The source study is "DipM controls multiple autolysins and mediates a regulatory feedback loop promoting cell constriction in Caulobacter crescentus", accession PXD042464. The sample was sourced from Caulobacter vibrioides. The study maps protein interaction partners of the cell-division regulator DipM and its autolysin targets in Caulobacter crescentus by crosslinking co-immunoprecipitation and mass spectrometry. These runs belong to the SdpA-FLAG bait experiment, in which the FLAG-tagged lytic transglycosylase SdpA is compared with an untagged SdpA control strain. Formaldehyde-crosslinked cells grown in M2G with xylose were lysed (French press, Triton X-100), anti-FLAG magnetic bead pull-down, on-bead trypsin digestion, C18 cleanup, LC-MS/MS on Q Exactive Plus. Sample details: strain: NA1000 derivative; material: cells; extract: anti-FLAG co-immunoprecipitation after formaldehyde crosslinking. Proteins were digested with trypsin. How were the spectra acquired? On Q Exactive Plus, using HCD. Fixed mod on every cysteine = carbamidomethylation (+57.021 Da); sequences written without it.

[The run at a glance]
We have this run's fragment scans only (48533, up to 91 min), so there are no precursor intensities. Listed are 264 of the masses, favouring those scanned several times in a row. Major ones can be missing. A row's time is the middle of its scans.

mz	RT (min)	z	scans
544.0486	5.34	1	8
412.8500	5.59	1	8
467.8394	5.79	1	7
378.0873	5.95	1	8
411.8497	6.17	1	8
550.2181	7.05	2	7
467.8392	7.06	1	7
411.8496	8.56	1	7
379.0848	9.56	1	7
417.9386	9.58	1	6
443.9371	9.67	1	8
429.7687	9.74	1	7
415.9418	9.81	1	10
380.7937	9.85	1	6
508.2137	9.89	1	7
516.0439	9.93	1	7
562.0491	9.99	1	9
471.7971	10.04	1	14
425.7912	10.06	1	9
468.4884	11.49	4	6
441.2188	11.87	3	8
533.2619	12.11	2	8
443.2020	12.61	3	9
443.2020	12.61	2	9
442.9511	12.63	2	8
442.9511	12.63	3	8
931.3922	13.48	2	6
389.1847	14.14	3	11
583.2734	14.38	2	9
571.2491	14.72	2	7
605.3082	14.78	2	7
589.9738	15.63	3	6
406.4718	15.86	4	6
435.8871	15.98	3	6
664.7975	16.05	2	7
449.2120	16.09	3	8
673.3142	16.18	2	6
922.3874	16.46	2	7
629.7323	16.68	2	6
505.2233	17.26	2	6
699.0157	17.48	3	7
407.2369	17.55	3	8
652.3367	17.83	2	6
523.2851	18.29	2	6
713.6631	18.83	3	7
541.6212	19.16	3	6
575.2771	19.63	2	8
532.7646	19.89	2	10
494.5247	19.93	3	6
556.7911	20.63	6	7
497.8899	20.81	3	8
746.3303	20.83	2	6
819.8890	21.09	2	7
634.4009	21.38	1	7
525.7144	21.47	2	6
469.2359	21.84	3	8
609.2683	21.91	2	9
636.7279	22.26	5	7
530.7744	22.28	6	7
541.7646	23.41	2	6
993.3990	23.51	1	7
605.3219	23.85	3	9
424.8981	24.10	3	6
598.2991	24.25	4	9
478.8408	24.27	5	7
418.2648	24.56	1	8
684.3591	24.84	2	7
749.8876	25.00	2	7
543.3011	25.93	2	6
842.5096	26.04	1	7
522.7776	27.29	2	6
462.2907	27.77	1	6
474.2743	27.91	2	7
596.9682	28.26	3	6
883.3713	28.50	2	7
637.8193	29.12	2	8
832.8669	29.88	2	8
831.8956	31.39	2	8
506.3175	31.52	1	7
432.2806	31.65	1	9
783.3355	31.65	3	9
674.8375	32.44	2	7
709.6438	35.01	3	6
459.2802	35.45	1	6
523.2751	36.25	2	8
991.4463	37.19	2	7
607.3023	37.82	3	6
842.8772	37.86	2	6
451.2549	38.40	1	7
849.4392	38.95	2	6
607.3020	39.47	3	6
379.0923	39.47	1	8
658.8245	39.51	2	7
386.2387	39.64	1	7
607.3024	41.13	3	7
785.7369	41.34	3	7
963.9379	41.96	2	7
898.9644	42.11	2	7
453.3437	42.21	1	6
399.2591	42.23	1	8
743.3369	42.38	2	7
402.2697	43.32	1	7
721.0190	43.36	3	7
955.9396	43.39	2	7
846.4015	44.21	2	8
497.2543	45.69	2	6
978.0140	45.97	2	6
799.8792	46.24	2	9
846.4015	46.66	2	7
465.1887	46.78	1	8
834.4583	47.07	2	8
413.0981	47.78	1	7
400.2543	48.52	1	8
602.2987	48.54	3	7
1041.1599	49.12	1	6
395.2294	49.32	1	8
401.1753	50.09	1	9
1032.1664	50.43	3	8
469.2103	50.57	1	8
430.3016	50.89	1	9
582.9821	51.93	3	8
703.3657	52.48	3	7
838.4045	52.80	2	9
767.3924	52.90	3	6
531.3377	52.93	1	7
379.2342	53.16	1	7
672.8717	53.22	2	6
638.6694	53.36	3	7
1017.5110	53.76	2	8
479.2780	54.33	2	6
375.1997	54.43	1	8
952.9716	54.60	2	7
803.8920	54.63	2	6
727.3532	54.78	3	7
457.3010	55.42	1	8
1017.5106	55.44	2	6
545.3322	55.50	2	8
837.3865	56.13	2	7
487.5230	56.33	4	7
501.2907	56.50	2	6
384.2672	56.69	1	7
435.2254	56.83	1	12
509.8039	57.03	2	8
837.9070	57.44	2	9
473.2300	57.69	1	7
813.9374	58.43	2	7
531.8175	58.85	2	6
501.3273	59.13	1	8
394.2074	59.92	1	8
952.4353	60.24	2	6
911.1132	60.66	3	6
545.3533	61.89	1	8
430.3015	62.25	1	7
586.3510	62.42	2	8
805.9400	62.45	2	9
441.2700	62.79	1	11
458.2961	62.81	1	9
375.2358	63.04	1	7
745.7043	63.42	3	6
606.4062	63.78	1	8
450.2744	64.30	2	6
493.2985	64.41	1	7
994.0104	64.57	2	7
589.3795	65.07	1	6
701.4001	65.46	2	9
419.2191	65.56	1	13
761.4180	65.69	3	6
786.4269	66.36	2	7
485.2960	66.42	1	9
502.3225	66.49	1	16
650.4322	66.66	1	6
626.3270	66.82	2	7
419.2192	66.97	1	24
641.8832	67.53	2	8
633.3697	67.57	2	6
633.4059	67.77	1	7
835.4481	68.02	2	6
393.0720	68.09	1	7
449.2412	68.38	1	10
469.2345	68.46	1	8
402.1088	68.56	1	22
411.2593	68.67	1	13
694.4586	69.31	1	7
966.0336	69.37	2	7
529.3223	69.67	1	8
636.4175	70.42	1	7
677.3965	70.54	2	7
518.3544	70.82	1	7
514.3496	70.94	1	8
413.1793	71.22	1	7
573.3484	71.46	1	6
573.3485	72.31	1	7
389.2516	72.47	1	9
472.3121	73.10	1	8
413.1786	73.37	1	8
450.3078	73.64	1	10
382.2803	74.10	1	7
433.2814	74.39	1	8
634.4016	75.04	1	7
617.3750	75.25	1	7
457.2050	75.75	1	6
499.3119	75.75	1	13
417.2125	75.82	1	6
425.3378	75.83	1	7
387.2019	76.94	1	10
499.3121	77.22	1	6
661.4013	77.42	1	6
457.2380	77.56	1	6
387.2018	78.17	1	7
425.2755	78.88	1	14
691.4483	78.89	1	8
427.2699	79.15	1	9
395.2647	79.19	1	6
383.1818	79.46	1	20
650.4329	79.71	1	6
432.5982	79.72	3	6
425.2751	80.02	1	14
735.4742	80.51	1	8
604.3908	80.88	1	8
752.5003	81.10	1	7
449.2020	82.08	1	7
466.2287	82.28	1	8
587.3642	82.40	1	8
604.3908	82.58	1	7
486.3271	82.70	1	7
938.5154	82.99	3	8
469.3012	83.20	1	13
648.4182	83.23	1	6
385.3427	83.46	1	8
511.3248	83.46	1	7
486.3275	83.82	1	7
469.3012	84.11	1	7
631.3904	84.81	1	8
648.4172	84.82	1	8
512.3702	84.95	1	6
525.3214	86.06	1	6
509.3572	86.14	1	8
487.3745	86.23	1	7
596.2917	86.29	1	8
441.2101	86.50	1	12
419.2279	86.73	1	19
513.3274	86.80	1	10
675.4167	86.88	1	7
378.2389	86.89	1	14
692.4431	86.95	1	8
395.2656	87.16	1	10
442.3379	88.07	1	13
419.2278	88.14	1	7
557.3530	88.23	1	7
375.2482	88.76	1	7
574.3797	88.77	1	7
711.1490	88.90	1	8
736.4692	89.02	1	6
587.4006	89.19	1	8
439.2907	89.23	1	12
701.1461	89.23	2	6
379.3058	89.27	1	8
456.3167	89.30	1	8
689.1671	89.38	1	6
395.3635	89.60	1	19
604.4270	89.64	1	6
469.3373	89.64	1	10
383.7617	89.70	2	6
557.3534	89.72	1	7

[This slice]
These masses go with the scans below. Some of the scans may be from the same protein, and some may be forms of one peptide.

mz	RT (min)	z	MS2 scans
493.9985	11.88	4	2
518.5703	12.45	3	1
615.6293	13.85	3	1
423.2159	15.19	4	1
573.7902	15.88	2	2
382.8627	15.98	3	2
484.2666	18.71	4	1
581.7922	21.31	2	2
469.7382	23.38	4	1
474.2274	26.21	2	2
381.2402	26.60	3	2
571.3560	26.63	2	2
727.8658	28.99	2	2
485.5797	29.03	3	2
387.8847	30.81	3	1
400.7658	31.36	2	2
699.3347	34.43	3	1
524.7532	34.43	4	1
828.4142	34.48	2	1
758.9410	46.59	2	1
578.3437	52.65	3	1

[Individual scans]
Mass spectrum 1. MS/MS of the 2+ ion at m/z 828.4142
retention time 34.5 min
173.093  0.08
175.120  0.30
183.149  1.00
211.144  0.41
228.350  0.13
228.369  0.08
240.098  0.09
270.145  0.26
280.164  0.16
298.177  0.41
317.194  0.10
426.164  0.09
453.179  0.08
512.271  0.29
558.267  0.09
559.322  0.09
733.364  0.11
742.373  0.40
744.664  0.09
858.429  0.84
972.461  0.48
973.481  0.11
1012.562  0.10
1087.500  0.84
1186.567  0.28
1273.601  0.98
Plausible peptides:
1. TAPISVDNPSDLEAAR - 0.99
From: 3-deoxy-manno-octulosonate cytidylyltransferase (CCNA_03029, A0A0H3CB80)
Identified fragments: 173.09: b2; 175.12: y1; 183.15: internal PI-CO; 211.14: internal PI; 270.15: b3; 280.16: internal PIS-H2O; 298.18: internal PIS; 317.19: y3; 512.27: internal PISVD; 559.32: y5; 733.36: y14-H2O++; 742.37: y14++; 858.43: y8; 972.46: y9; 1087.50: y10; 1186.57: y11; 1273.60: y12

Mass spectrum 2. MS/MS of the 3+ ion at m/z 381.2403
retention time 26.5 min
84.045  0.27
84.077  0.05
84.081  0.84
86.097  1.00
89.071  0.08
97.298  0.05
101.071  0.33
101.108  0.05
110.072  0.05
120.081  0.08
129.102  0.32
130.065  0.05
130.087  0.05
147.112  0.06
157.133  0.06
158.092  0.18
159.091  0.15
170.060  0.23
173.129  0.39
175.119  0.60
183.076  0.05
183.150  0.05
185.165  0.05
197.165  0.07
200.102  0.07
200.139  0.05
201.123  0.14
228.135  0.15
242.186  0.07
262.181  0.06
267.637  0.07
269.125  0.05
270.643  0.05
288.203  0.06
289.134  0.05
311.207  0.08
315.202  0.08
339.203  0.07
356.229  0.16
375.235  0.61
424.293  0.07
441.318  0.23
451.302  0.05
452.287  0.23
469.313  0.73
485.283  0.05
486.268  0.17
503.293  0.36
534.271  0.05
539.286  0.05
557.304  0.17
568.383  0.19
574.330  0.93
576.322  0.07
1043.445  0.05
Plausible peptides:
1. KLNLVAQSIR - 0.99
From: Large ribosomal subunit protein uL22 (rplV, Q9A8U8)
Identified fragments: 84.05: immonium Q-NH3; 84.08: immonium K-NH3; 86.10: immonium L/I; 101.07: immonium Q; 101.11: a1; 158.09: y1-NH3; 173.13: internal SI-CO; 175.12: y1; 200.10: internal AQ; 200.14: internal LN-CO; 201.12: internal SI; 228.14: internal LN; 242.19: b2; 288.20: y2; 311.21: b6-H2O++; 339.20: b3-NH3; 356.23: b3; 375.24: y3; 441.32: a4; 451.30: b4-H2O; 452.29: b4-NH3; 469.31: b4; 485.28: y4-H2O; 486.27: y4-NH3; 503.29: y4; 557.30: y5-NH3; 568.38: b5; 574.33: y5

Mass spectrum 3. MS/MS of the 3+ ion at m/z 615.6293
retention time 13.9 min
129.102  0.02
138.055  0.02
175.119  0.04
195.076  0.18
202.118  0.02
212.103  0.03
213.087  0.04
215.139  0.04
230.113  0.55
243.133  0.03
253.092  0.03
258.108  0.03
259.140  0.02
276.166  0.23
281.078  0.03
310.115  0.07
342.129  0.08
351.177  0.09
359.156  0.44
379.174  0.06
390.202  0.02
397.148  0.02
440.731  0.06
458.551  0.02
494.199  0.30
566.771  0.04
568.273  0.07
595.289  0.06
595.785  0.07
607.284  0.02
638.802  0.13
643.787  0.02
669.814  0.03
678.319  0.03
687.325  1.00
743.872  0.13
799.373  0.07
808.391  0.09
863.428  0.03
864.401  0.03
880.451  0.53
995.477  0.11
Plausible peptides:
1. TQEIPSGHDPSKYETR - 0.99
From: Protease II PtrB (ptrB, A0A0H3C724)
Identified fragments: 175.12: y1; 202.12: a2; 212.10: b2-H2O; 213.09: b2-NH3; 215.14: internal EI-CO; 230.11: b2; 243.13: internal EI; 253.09: internal HD; 258.11: internal QE; 259.14: y2-NH3; 276.17: y2; 310.12: internal GHD; 342.13: b3-NH3; 359.16: b3; 379.17: internal PSGH; 397.15: internal SGHD; 440.73: y7++; 494.20: internal PSGHD; 566.77: y9++; 568.27: y4; 595.29: y10++; 595.79: y10++ isotope; 638.80: y11++; 678.32: y12-H2O++; 687.33: y12++; 743.87: y13++; 808.39: y14++; 863.43: y7-NH3; 880.45: y7; 995.48: y8

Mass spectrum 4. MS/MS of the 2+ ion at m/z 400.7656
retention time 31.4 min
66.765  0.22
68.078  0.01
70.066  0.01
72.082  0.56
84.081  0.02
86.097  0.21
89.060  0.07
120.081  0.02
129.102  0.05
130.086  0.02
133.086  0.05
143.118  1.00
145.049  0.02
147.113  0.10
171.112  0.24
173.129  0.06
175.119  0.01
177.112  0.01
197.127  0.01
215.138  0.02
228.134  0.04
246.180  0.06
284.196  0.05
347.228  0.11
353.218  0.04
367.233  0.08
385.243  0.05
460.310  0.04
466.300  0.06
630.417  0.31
Plausible peptides:
1. AVGLITVK - 0.99
From: Inosine-5'-monophosphate dehydrogenase (guaB, A0A0H3C768)
Identified fragments: 72.08: immonium V; 84.08: immonium K-NH3; 86.10: immonium L/I; 129.10: y1-H2O; 130.09: y1-NH3; 143.12: a2; 147.11: y1; 171.11: b2; 197.13: internal IT-H2O; 215.14: internal IT; 228.13: b3; 246.18: y2; 284.20: internal GLI; 347.23: y3; 385.24: internal GLIT; 460.31: y4; 630.42: y6

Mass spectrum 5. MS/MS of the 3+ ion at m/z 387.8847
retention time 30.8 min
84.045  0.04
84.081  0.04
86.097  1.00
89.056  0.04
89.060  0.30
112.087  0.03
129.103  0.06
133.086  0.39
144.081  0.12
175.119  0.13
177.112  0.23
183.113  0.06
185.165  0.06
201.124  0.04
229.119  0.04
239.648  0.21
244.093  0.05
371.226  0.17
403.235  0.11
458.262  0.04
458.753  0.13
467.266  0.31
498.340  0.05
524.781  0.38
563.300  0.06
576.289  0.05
Plausible peptides:
1. LDQVLDRFR - 0.99
From: Peptide chain release factor 1 (prfA, Q9A9V5)
Identified fragments: 84.05: immonium Q-NH3; 86.10: immonium L/I; 112.09: immonium R-NH3; 175.12: y1; 201.12: a2; 229.12: b2; 239.65: y3++; 244.09: internal DQ; 403.24: y6++; 458.26: y7-H2O++; 458.75: y7-NH3++; 467.27: y7++; 524.78: y8++; 576.29: y4-NH3

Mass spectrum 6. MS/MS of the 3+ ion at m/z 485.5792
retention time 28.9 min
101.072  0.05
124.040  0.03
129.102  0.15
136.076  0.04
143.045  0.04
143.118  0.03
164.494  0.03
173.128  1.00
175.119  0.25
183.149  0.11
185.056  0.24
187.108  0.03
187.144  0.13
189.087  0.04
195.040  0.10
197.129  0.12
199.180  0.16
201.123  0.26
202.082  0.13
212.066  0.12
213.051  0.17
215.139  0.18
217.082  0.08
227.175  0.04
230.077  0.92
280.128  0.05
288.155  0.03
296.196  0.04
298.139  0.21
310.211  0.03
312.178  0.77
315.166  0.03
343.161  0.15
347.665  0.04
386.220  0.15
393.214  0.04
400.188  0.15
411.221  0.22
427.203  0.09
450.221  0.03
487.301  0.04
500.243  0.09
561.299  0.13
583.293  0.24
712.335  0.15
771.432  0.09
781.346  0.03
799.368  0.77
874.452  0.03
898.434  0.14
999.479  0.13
Plausible peptides:
1. DNLITVSEGVDHR - 0.99
From: Inosine-5'-monophosphate dehydrogenase (guaB, A0A0H3C768)
Identified fragments: 173.13: internal TV-CO; 175.12: y1; 187.11: internal VS; 187.14: internal IT-CO; 189.09: internal SE-CO; 197.13: internal IT-H2O; 199.18: internal LI-CO; 201.12: internal TV; 202.08: a2; 212.07: b2-H2O; 213.05: b2-NH3; 215.14: internal IT; 217.08: internal SE; 227.18: internal LI; 230.08: b2; 288.16: internal TVS; 312.18: y2; 315.17: a3; 343.16: b3; 347.67: y6-H2O++; 400.19: y7++; 427.20: y3; 500.24: y9++; 583.29: y5; 712.34: y6; 781.35: y7-H2O; 799.37: y7; 898.43: y8; 999.48: y9

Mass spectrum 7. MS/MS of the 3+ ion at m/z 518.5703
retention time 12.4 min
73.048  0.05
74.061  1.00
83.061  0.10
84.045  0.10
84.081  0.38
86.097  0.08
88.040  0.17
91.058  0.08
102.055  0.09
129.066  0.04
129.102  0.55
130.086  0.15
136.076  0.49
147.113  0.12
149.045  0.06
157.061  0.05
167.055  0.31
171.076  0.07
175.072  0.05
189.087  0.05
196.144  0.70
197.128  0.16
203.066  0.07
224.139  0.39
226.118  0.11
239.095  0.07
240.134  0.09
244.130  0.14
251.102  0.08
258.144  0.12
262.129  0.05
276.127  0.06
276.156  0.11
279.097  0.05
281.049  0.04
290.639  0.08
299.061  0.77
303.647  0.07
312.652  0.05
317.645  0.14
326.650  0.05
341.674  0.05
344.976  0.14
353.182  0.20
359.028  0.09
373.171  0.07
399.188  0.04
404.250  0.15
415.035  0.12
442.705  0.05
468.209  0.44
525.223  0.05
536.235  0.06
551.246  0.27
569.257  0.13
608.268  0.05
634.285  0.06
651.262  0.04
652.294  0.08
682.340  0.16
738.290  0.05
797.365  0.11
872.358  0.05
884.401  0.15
Plausible peptides:
1. DGPFEYYTRYDK - 0.80
2. none of these - 0.20
From: Protease II PtrB (ptrB, A0A0H3C724), if the peptide is right
Identified fragments: 74.06: y1++; 84.05: immonium E-H2O; 84.08: immonium K-NH3; 88.04: a1; 102.06: immonium E; 129.10: y1-H2O; 130.09: y1-NH3; 136.08: immonium Y; 147.11: y1; 244.13: y2-H2O; 341.67: y5++; 569.26: y8++; 634.29: y9-NH3++; 682.34: y5; 872.36: b7

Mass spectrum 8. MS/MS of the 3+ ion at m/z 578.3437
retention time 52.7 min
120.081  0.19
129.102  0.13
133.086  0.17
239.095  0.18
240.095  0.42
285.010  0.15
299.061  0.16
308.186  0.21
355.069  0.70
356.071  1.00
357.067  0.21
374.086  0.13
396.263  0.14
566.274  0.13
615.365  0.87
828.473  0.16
Plausible peptides:
1. LPGKPLADIGGVPMIVR - 0.60
2. none of these - 0.40
From: 3-deoxy-manno-octulosonate cytidylyltransferase (CCNA_03029, A0A0H3CB80), if the peptide is right
Identified fragments: 308.19: y5++; 396.26: b4; 615.37: y5; 828.47: y8

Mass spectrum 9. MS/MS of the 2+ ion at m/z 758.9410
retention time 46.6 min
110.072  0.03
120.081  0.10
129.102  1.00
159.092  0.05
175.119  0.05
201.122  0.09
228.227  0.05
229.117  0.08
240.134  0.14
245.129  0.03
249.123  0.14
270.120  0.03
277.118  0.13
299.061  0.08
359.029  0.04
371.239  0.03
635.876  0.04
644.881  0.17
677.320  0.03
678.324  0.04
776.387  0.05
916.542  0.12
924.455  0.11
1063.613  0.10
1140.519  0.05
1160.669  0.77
Plausible peptides:
1. VEKPFSEITIVVR - 0.90
From: Large ribosomal subunit protein uL22 (rplV, Q9A8U8)
Identified fragments: 120.08: immonium F; 175.12: y1; 201.12: a2; 229.12: b2; 245.13: internal PF; 635.88: y11-H2O++; 644.88: y11++; 916.54: y8; 1063.61: y9; 1160.67: y10

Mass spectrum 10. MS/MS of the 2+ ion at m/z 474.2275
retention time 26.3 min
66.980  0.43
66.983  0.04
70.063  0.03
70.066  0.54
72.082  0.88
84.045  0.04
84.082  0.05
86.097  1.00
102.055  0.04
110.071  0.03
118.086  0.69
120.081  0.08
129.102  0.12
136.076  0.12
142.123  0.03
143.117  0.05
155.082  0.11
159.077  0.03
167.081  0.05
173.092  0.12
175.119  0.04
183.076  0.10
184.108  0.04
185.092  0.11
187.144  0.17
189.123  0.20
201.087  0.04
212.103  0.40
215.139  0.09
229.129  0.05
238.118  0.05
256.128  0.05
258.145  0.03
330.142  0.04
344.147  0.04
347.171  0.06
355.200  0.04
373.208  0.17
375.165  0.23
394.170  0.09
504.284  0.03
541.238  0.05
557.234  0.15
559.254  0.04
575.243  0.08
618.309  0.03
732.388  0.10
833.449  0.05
Plausible peptides:
1. EAPNYPSAV - 0.98
From: Inosine-5'-monophosphate dehydrogenase (guaB, A0A0H3C768)
Identified fragments: 70.07: immonium P; 72.08: immonium V; 84.05: immonium E-H2O; 102.06: a1; 118.09: y1; 136.08: immonium Y; 159.08: internal SA; 167.08: internal PS-H2O; 173.09: a2; 183.08: b2-H2O; 184.11: internal PN-CO; 185.09: internal PS; 189.12: y2; 201.09: b2; 212.10: internal PN; 238.12: internal PSA-H2O; 256.13: internal PSA; 258.15: y3-H2O; 355.20: y4-H2O; 373.21: y4; 375.17: internal PNY; 394.17: b4-H2O; 557.23: b5-H2O; 559.25: internal PNYPS; 575.24: b5

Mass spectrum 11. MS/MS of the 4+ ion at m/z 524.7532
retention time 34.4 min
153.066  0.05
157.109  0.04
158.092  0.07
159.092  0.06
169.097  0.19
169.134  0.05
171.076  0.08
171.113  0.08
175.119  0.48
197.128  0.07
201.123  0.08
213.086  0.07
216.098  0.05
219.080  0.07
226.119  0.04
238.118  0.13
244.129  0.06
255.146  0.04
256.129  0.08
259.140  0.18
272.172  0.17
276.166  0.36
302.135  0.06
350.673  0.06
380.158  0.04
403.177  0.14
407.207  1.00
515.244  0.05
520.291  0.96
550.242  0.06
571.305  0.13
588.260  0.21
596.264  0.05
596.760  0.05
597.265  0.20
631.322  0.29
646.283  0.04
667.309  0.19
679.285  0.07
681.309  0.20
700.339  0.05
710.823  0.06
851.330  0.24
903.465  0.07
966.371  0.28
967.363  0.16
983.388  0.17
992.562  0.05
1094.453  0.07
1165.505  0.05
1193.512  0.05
Plausible peptides:
1. DMRFEGDDKVPASQLMTR - 0.99
From: Inosine-5'-monophosphate dehydrogenase (guaB, A0A0H3C768)
Identified fragments: 157.11: y1-H2O; 158.09: y1-NH3; 169.10: internal PA; 169.13: internal VP-CO; 175.12: y1; 197.13: internal VP; 216.10: internal SQ; 219.08: a2; 238.12: internal PAS-H2O; 244.13: internal DK; 256.13: internal PAS; 259.14: y2-NH3; 276.17: y2; 403.18: b3; 407.21: y3; 520.29: y4; 550.24: b4; 588.26: b10-H2O++; 597.27: b10++; 631.32: y5-NH3; 679.29: b5; 681.31: b12++; 851.33: b7; 903.47: y8; 966.37: b8; 1094.45: b9; 1193.51: b10

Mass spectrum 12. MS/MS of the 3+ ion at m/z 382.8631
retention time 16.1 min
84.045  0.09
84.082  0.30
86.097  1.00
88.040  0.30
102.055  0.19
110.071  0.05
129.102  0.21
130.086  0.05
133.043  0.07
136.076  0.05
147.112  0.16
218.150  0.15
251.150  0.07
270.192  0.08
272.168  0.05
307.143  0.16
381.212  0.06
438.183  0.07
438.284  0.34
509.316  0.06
Plausible peptides:
1. RLPAAEAMCK - 0.99
From: Large ribosomal subunit protein uL22 (rplV, Q9A8U8)
Identified fragments: 84.05: immonium E-H2O; 84.08: immonium K-NH3; 86.10: immonium L/I; 102.06: immonium E; 129.10: y1-H2O; 130.09: y1-NH3; 133.04: immonium C(cam); 147.11: y1; 270.19: b2; 307.14: y2; 438.18: y3; 438.28: b4; 509.32: b5

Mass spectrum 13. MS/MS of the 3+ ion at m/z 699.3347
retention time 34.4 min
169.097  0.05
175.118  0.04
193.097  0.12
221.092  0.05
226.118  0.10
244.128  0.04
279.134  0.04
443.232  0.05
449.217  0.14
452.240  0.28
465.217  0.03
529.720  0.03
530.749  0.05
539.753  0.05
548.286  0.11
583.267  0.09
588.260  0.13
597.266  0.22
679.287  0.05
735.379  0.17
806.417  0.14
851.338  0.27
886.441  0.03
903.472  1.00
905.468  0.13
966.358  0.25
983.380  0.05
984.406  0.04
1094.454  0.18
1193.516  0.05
The same neutral mass as scan 11, at another charge and at about the same time. Shared peaks include scan 11's b5, b7, b8, b9, b10, b10++, y1 and y8.
Plausible peptides:
1. DMRFEGDDKVPASQLMTR - 0.90
From: Inosine-5'-monophosphate dehydrogenase (guaB, A0A0H3C768)
Identified fragments: 169.10: internal PA; 175.12: y1; 244.13: internal DK; 443.23: y8-H2O++; 452.24: y8++; 588.26: b10-H2O++; 597.27: b10++; 679.29: b5; 735.38: y6; 806.42: y7; 851.34: b7; 886.44: y8-NH3; 903.47: y8; 966.36: b8; 1094.45: b9; 1193.52: b10

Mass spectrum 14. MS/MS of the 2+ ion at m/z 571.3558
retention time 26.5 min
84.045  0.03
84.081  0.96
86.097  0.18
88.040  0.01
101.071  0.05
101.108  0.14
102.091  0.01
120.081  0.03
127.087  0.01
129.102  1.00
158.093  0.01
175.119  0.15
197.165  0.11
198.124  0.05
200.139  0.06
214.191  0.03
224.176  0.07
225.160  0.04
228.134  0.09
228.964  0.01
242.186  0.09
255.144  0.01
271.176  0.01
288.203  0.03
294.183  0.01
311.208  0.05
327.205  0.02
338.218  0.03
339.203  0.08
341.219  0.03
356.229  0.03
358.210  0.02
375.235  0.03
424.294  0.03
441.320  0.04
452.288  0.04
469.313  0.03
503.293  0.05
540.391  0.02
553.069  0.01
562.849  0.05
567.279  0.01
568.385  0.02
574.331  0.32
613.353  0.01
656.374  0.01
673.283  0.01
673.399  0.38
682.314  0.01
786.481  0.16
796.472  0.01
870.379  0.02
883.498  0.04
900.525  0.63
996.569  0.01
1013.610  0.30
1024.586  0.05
Same neutral mass as scan 2, at another charge and at about the same time. Shared peaks include scan 2's b3, b4, b5, y1, y2, y3, y4 and y5.
Plausible peptides:
1. KLNLVAQSIR - 0.99
From: Large ribosomal subunit protein uL22 (rplV, Q9A8U8)
Identified fragments: 84.05: immonium Q-NH3; 84.08: immonium K-NH3; 86.10: immonium L/I; 101.07: immonium Q; 101.11: a1; 158.09: y1-NH3; 175.12: y1; 200.14: internal LN-CO; 214.19: a2; 224.18: b2-H2O; 225.16: b2-NH3; 228.13: internal LN; 242.19: b2; 271.18: y2-NH3; 288.20: y2; 311.21: b6-H2O++; 327.21: internal NLV; 338.22: b3-H2O; 339.20: b3-NH3; 341.22: internal LNL; 356.23: b3; 358.21: y3-NH3; 375.24: y3; 441.32: a4; 452.29: b4-NH3; 469.31: b4; 503.29: y4; 540.39: a5; 568.39: b5; 574.33: y5; 656.37: y6-NH3; 673.40: y6; 786.48: y7; 883.50: y8-NH3; 900.53: y8; 1013.61: y9

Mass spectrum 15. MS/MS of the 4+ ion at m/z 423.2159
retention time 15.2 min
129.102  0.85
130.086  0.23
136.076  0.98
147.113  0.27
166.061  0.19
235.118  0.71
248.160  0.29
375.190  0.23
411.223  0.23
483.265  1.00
Plausible peptides:
1. ADVKEHLTAENAYTK - 0.90
From: Protease II PtrB (ptrB, A0A0H3C724)
Identified fragments: 129.10: y1-H2O; 130.09: y1-NH3; 136.08: immonium Y; 147.11: y1; 248.16: y2; 411.22: y3; 483.27: b9++

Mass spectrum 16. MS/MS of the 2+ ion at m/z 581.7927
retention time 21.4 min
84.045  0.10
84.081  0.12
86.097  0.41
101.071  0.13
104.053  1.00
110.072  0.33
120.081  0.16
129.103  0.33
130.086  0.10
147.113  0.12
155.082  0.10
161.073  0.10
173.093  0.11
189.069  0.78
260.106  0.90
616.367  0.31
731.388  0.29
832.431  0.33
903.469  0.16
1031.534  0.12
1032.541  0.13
Plausible peptides:
1. MGAATDGAEIVK - 0.99
From: Peptide chain release factor 1 (prfA, Q9A9V5)
Identified fragments: 84.05: immonium E-H2O; 84.08: immonium K-NH3; 86.10: immonium L/I; 104.05: immonium M; 129.10: y1-H2O; 130.09: y1-NH3; 147.11: y1; 155.08: internal AT-H2O; 161.07: a2; 173.09: internal AT; 189.07: b2; 260.11: b3; 616.37: y6; 731.39: y7; 832.43: y8; 903.47: y9; 1031.53: y11; 1032.54: y11 isotope

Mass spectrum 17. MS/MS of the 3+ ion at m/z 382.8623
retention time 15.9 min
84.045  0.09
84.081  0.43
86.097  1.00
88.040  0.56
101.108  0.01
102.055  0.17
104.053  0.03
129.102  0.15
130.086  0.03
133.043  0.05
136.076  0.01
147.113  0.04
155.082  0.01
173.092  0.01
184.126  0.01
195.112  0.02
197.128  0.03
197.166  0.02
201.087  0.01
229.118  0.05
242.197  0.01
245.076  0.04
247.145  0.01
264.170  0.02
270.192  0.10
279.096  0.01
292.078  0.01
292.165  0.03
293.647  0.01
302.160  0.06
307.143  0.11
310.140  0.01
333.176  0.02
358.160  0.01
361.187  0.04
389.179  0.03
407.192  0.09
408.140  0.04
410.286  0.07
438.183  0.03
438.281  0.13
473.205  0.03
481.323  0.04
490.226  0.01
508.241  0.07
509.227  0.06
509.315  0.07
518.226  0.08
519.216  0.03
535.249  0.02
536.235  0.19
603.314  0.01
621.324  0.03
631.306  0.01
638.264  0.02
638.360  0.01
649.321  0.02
The same precursor as scan 12 and at about the same time. Shared peaks include scan 12's b2, b4, b5, y1, y2 and y3.
Plausible peptides:
1. RLPAAEAMCK - 0.99
From: Large ribosomal subunit protein uL22 (rplV, Q9A8U8)
Identified fragments: 84.05: immonium E-H2O; 84.08: immonium K-NH3; 86.10: immonium L/I; 101.11: immonium K; 102.06: immonium E; 104.05: immonium M; 129.10: y1-H2O; 130.09: y1-NH3; 133.04: immonium C(cam); 147.11: y1; 184.13: b3++; 242.20: a2; 270.19: b2; 307.14: y2; 410.29: a4; 438.18: y3; 438.28: b4; 481.32: a5; 509.32: b5; 638.26: y5; 638.36: b6

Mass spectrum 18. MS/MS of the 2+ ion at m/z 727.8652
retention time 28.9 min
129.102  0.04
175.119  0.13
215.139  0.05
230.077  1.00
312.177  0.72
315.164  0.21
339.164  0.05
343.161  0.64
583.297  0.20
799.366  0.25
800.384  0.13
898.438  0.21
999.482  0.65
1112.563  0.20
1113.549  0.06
The same neutral mass as scan 6, at another charge and at about the same time. Recurring here: that scan's b2, b3, y1, y2, y5, y7, y8 and y9.
Plausible peptides:
1. DNLITVSEGVDHR - 0.99
From: Inosine-5'-monophosphate dehydrogenase (guaB, A0A0H3C768)
Identified fragments: 175.12: y1; 215.14: internal IT; 230.08: b2; 312.18: y2; 315.16: a3; 343.16: b3; 583.30: y5; 799.37: y7; 898.44: y8; 999.48: y9; 1112.56: y10

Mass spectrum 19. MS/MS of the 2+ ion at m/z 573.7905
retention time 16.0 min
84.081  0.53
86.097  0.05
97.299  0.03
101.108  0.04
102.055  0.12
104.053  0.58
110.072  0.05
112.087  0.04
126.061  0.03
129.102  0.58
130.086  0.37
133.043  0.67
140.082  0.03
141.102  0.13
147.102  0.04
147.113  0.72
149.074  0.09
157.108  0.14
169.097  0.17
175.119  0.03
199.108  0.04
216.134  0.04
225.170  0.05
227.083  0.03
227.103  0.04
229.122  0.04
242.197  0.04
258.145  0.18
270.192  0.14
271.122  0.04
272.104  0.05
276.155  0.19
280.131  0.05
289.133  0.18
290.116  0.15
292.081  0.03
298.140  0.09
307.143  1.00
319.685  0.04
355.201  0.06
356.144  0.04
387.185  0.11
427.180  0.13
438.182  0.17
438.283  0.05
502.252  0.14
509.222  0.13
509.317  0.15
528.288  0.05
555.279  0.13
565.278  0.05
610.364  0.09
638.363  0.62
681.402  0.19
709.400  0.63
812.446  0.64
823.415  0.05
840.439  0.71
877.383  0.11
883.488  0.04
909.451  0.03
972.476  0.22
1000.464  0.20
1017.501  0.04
Same neutral mass as scan 12, in a different charge state and at about the same time. Shared peaks include scan 12's b2, b4, b5, y1, y2 and y3.
Plausible peptides:
1. RLPAAEAMCK - 0.99
From: Large ribosomal subunit protein uL22 (rplV, Q9A8U8)
Identified fragments: 84.08: immonium K-NH3; 86.10: immonium L/I; 101.11: immonium K; 102.06: immonium E; 104.05: immonium M; 112.09: immonium R-NH3; 129.10: y1-H2O; 130.09: y1-NH3; 133.04: immonium C(cam); 141.10: internal PA-CO; 147.11: y1; 169.10: internal PA; 242.20: a2; 270.19: b2; 289.13: y2-H2O; 290.12: y2-NH3; 292.08: internal MC; 307.14: y2; 319.69: b6++; 355.20: b7++; 438.18: y3; 438.28: b4; 509.22: y4; 509.32: b5; 565.28: precursor-NH3++; 610.36: a6; 638.36: b6; 681.40: a7; 709.40: b7; 812.45: a8; 823.42: b8-NH3; 840.44: b8; 877.38: y8; 972.48: a9; 1000.46: b9

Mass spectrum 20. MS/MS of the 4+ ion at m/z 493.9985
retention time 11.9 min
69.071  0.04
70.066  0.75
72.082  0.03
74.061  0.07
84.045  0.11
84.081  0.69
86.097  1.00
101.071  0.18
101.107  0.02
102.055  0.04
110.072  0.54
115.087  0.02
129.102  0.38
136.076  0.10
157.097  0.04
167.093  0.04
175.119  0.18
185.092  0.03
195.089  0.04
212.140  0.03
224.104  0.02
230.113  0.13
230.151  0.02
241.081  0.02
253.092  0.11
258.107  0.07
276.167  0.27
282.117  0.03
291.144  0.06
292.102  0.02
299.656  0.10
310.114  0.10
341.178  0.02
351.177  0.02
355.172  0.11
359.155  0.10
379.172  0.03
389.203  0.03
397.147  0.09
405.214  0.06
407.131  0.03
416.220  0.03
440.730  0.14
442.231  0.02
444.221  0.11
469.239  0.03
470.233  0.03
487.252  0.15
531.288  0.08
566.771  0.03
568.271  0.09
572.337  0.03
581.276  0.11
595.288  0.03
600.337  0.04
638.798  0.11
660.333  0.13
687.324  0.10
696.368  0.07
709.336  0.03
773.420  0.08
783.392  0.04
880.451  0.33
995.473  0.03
Relative to scan 3, the neutral mass is about 128.10 Da heavier. The peaks in common include that scan's y4, y7, y7++, y8, y9++, y10++, y11++ and y12++. Shifted by that mass: that scan's b3 to 487.25 (b4 here).
Plausible peptides:
1. KTQEIPSGHDPSKYETR - 0.99
From: Protease II PtrB (ptrB, A0A0H3C724)
Identified fragments: 70.07: immonium P; 74.06: immonium T; 84.05: immonium E-H2O; 84.08: immonium K-NH3; 86.10: immonium L/I; 101.07: immonium Q; 101.11: a1; 102.06: immonium E; 110.07: immonium H; 136.08: immonium Y; 157.10: internal PS-CO; 167.09: internal GH-CO; 175.12: y1; 185.09: internal PS; 195.09: internal GH; 212.14: b2-H2O; 230.11: internal TQ; 230.15: b2; 253.09: internal HD; 258.11: internal QE; 276.17: y2; 282.12: internal SGH; 310.11: internal GHD; 341.18: b3-NH3; 359.16: internal TQE; 379.17: internal PSGH; 397.15: internal SGHD; 405.21: y3; 440.73: y7++; 469.24: b13+++; 487.25: b4; 566.77: y9++; 568.27: y4; 572.34: a5; 595.29: y10++; 600.34: b5; 638.80: y11++; 687.32: y12++; 696.37: y5; 783.39: y6; 880.45: y7; 995.47: y8
Further peaks fit a co-eluting peptide: RSAEHQIEEVGAR [z=3] - 444.22: b4; 531.29: y5; 581.28: b5; 660.33: y6; 709.34: b6; 773.42: y7

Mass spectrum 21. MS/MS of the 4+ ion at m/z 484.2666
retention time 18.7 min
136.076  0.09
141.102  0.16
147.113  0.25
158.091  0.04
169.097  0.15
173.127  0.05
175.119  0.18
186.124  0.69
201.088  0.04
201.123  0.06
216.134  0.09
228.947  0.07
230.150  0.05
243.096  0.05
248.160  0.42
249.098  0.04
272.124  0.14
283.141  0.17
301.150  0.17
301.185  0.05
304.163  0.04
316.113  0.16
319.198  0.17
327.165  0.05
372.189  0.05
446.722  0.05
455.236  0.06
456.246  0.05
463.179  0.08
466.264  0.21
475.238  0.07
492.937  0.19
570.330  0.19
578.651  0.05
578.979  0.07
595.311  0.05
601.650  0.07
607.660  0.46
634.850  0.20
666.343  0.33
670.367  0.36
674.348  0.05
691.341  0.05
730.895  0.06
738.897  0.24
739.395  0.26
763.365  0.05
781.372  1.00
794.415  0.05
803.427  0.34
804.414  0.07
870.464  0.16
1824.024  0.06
Plausible peptides:
1. LSKEHAELRPVAEAVER - 0.99
From: Peptide chain release factor 1 (prfA, Q9A9V5)
Identified fragments: 158.09: y1-NH3; 173.13: a2; 175.12: y1; 201.12: b2; 272.12: internal AEA; 304.16: y2; 492.94: y13+++; 570.33: y10++; 578.65: y15+++; 595.31: b5; 607.66: y16+++; 634.85: y11++; 670.37: y12++; 674.35: y6; 730.90: b13++; 738.90: y13++; 739.40: y13++ isotope; 794.42: y14-H2O++; 803.43: y14++; 870.46: y8

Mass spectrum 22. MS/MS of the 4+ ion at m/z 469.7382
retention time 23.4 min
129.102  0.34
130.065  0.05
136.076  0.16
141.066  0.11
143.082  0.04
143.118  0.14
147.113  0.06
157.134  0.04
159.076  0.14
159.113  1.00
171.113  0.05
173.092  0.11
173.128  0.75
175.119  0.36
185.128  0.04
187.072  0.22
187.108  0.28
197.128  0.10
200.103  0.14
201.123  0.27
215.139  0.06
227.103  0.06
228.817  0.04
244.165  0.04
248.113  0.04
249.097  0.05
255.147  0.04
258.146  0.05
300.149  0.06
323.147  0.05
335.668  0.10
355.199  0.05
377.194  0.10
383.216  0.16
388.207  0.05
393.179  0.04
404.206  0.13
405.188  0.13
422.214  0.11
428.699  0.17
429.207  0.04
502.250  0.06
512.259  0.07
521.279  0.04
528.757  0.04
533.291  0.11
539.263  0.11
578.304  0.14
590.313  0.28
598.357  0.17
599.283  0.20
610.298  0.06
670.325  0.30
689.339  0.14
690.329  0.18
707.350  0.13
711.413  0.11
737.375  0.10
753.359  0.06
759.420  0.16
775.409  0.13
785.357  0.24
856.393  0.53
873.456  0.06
Plausible peptides:
1. QHGVVGEITVADASEAHR - 0.99
From: prephenate dehydrogenase (CCNA_02307, A0A0H3CA35)
Identified fragments: 175.12: y1; 248.11: b2-H2O; 249.10: b2-NH3; 300.15: y5++; 323.15: b3; 335.67: y6++; 383.22: y3; 393.18: y7++; 404.21: b4-H2O; 405.19: b4-NH3; 422.21: b4; 428.70: y8++; 512.26: y4; 521.28: b5; 528.76: y10++; 578.30: b6; 599.28: y5; 670.33: y6; 689.34: b7-H2O; 690.33: b7-NH3; 707.35: b7; 785.36: y7; 856.39: y8

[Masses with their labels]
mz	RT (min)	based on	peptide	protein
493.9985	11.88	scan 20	KTQEIPSGHDPSKYETR	ptrB
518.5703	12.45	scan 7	DGPFEYYTRYDK (uncertain)	ptrB, if the peptide is right
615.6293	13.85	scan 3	TQEIPSGHDPSKYETR	ptrB
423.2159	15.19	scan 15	ADVKEHLTAENAYTK	ptrB
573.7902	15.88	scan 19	RLPAAEAMCK	rplV
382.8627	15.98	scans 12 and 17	RLPAAEAMCK	rplV
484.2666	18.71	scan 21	LSKEHAELRPVAEAVER	prfA
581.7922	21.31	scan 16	MGAATDGAEIVK	prfA
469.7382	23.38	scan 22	QHGVVGEITVADASEAHR	prephenate dehydrogenase (A0A0H3CA35)
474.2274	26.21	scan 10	EAPNYPSAV	guaB
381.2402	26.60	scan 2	KLNLVAQSIR	rplV
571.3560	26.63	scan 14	KLNLVAQSIR	rplV
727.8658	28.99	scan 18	DNLITVSEGVDHR	guaB
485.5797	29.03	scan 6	DNLITVSEGVDHR	guaB
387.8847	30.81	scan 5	LDQVLDRFR	prfA
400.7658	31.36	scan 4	AVGLITVK	guaB
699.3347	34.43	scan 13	DMRFEGDDKVPASQLMTR	guaB
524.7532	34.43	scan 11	DMRFEGDDKVPASQLMTR	guaB
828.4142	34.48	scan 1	TAPISVDNPSDLEAAR	3-deoxy-manno-octulosonate cytidylyltransferase (A0A0H3CB80)
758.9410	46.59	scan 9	VEKPFSEITIVVR	rplV
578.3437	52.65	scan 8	LPGKPLADIGGVPMIVR (uncertain)	3-deoxy-manno-octulosonate cytidylyltransferase (A0A0H3CB80), if the peptide is right

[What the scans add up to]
- Scans 2, 9, 12, 14, 17 and 19: 3 peptides of Large ribosomal subunit protein uL22 (rplV, Q9A8U8). These scans cover residues 9-18, 28-37 and 108-120 of its 126 residues.
- Scans 3, 15 and 20: 3 peptides of Protease II PtrB (ptrB, A0A0H3C724). These scans cover residues 81-95 and 447-463 of its 730 residues. Scan 7 may belong here too.
- Scans 4, 6, 10, 11, 13 and 18: 4 peptides of Inosine-5'-monophosphate dehydrogenase (guaB, A0A0H3C768). These scans cover residues 137-167, 190-197 and 479-487 of its 487 residues.
- Scans 5, 16 and 21: 3 peptides of Peptide chain release factor 1 (prfA, Q9A9V5). These scans cover residues 8-16 and 22-50 of its 356 residues.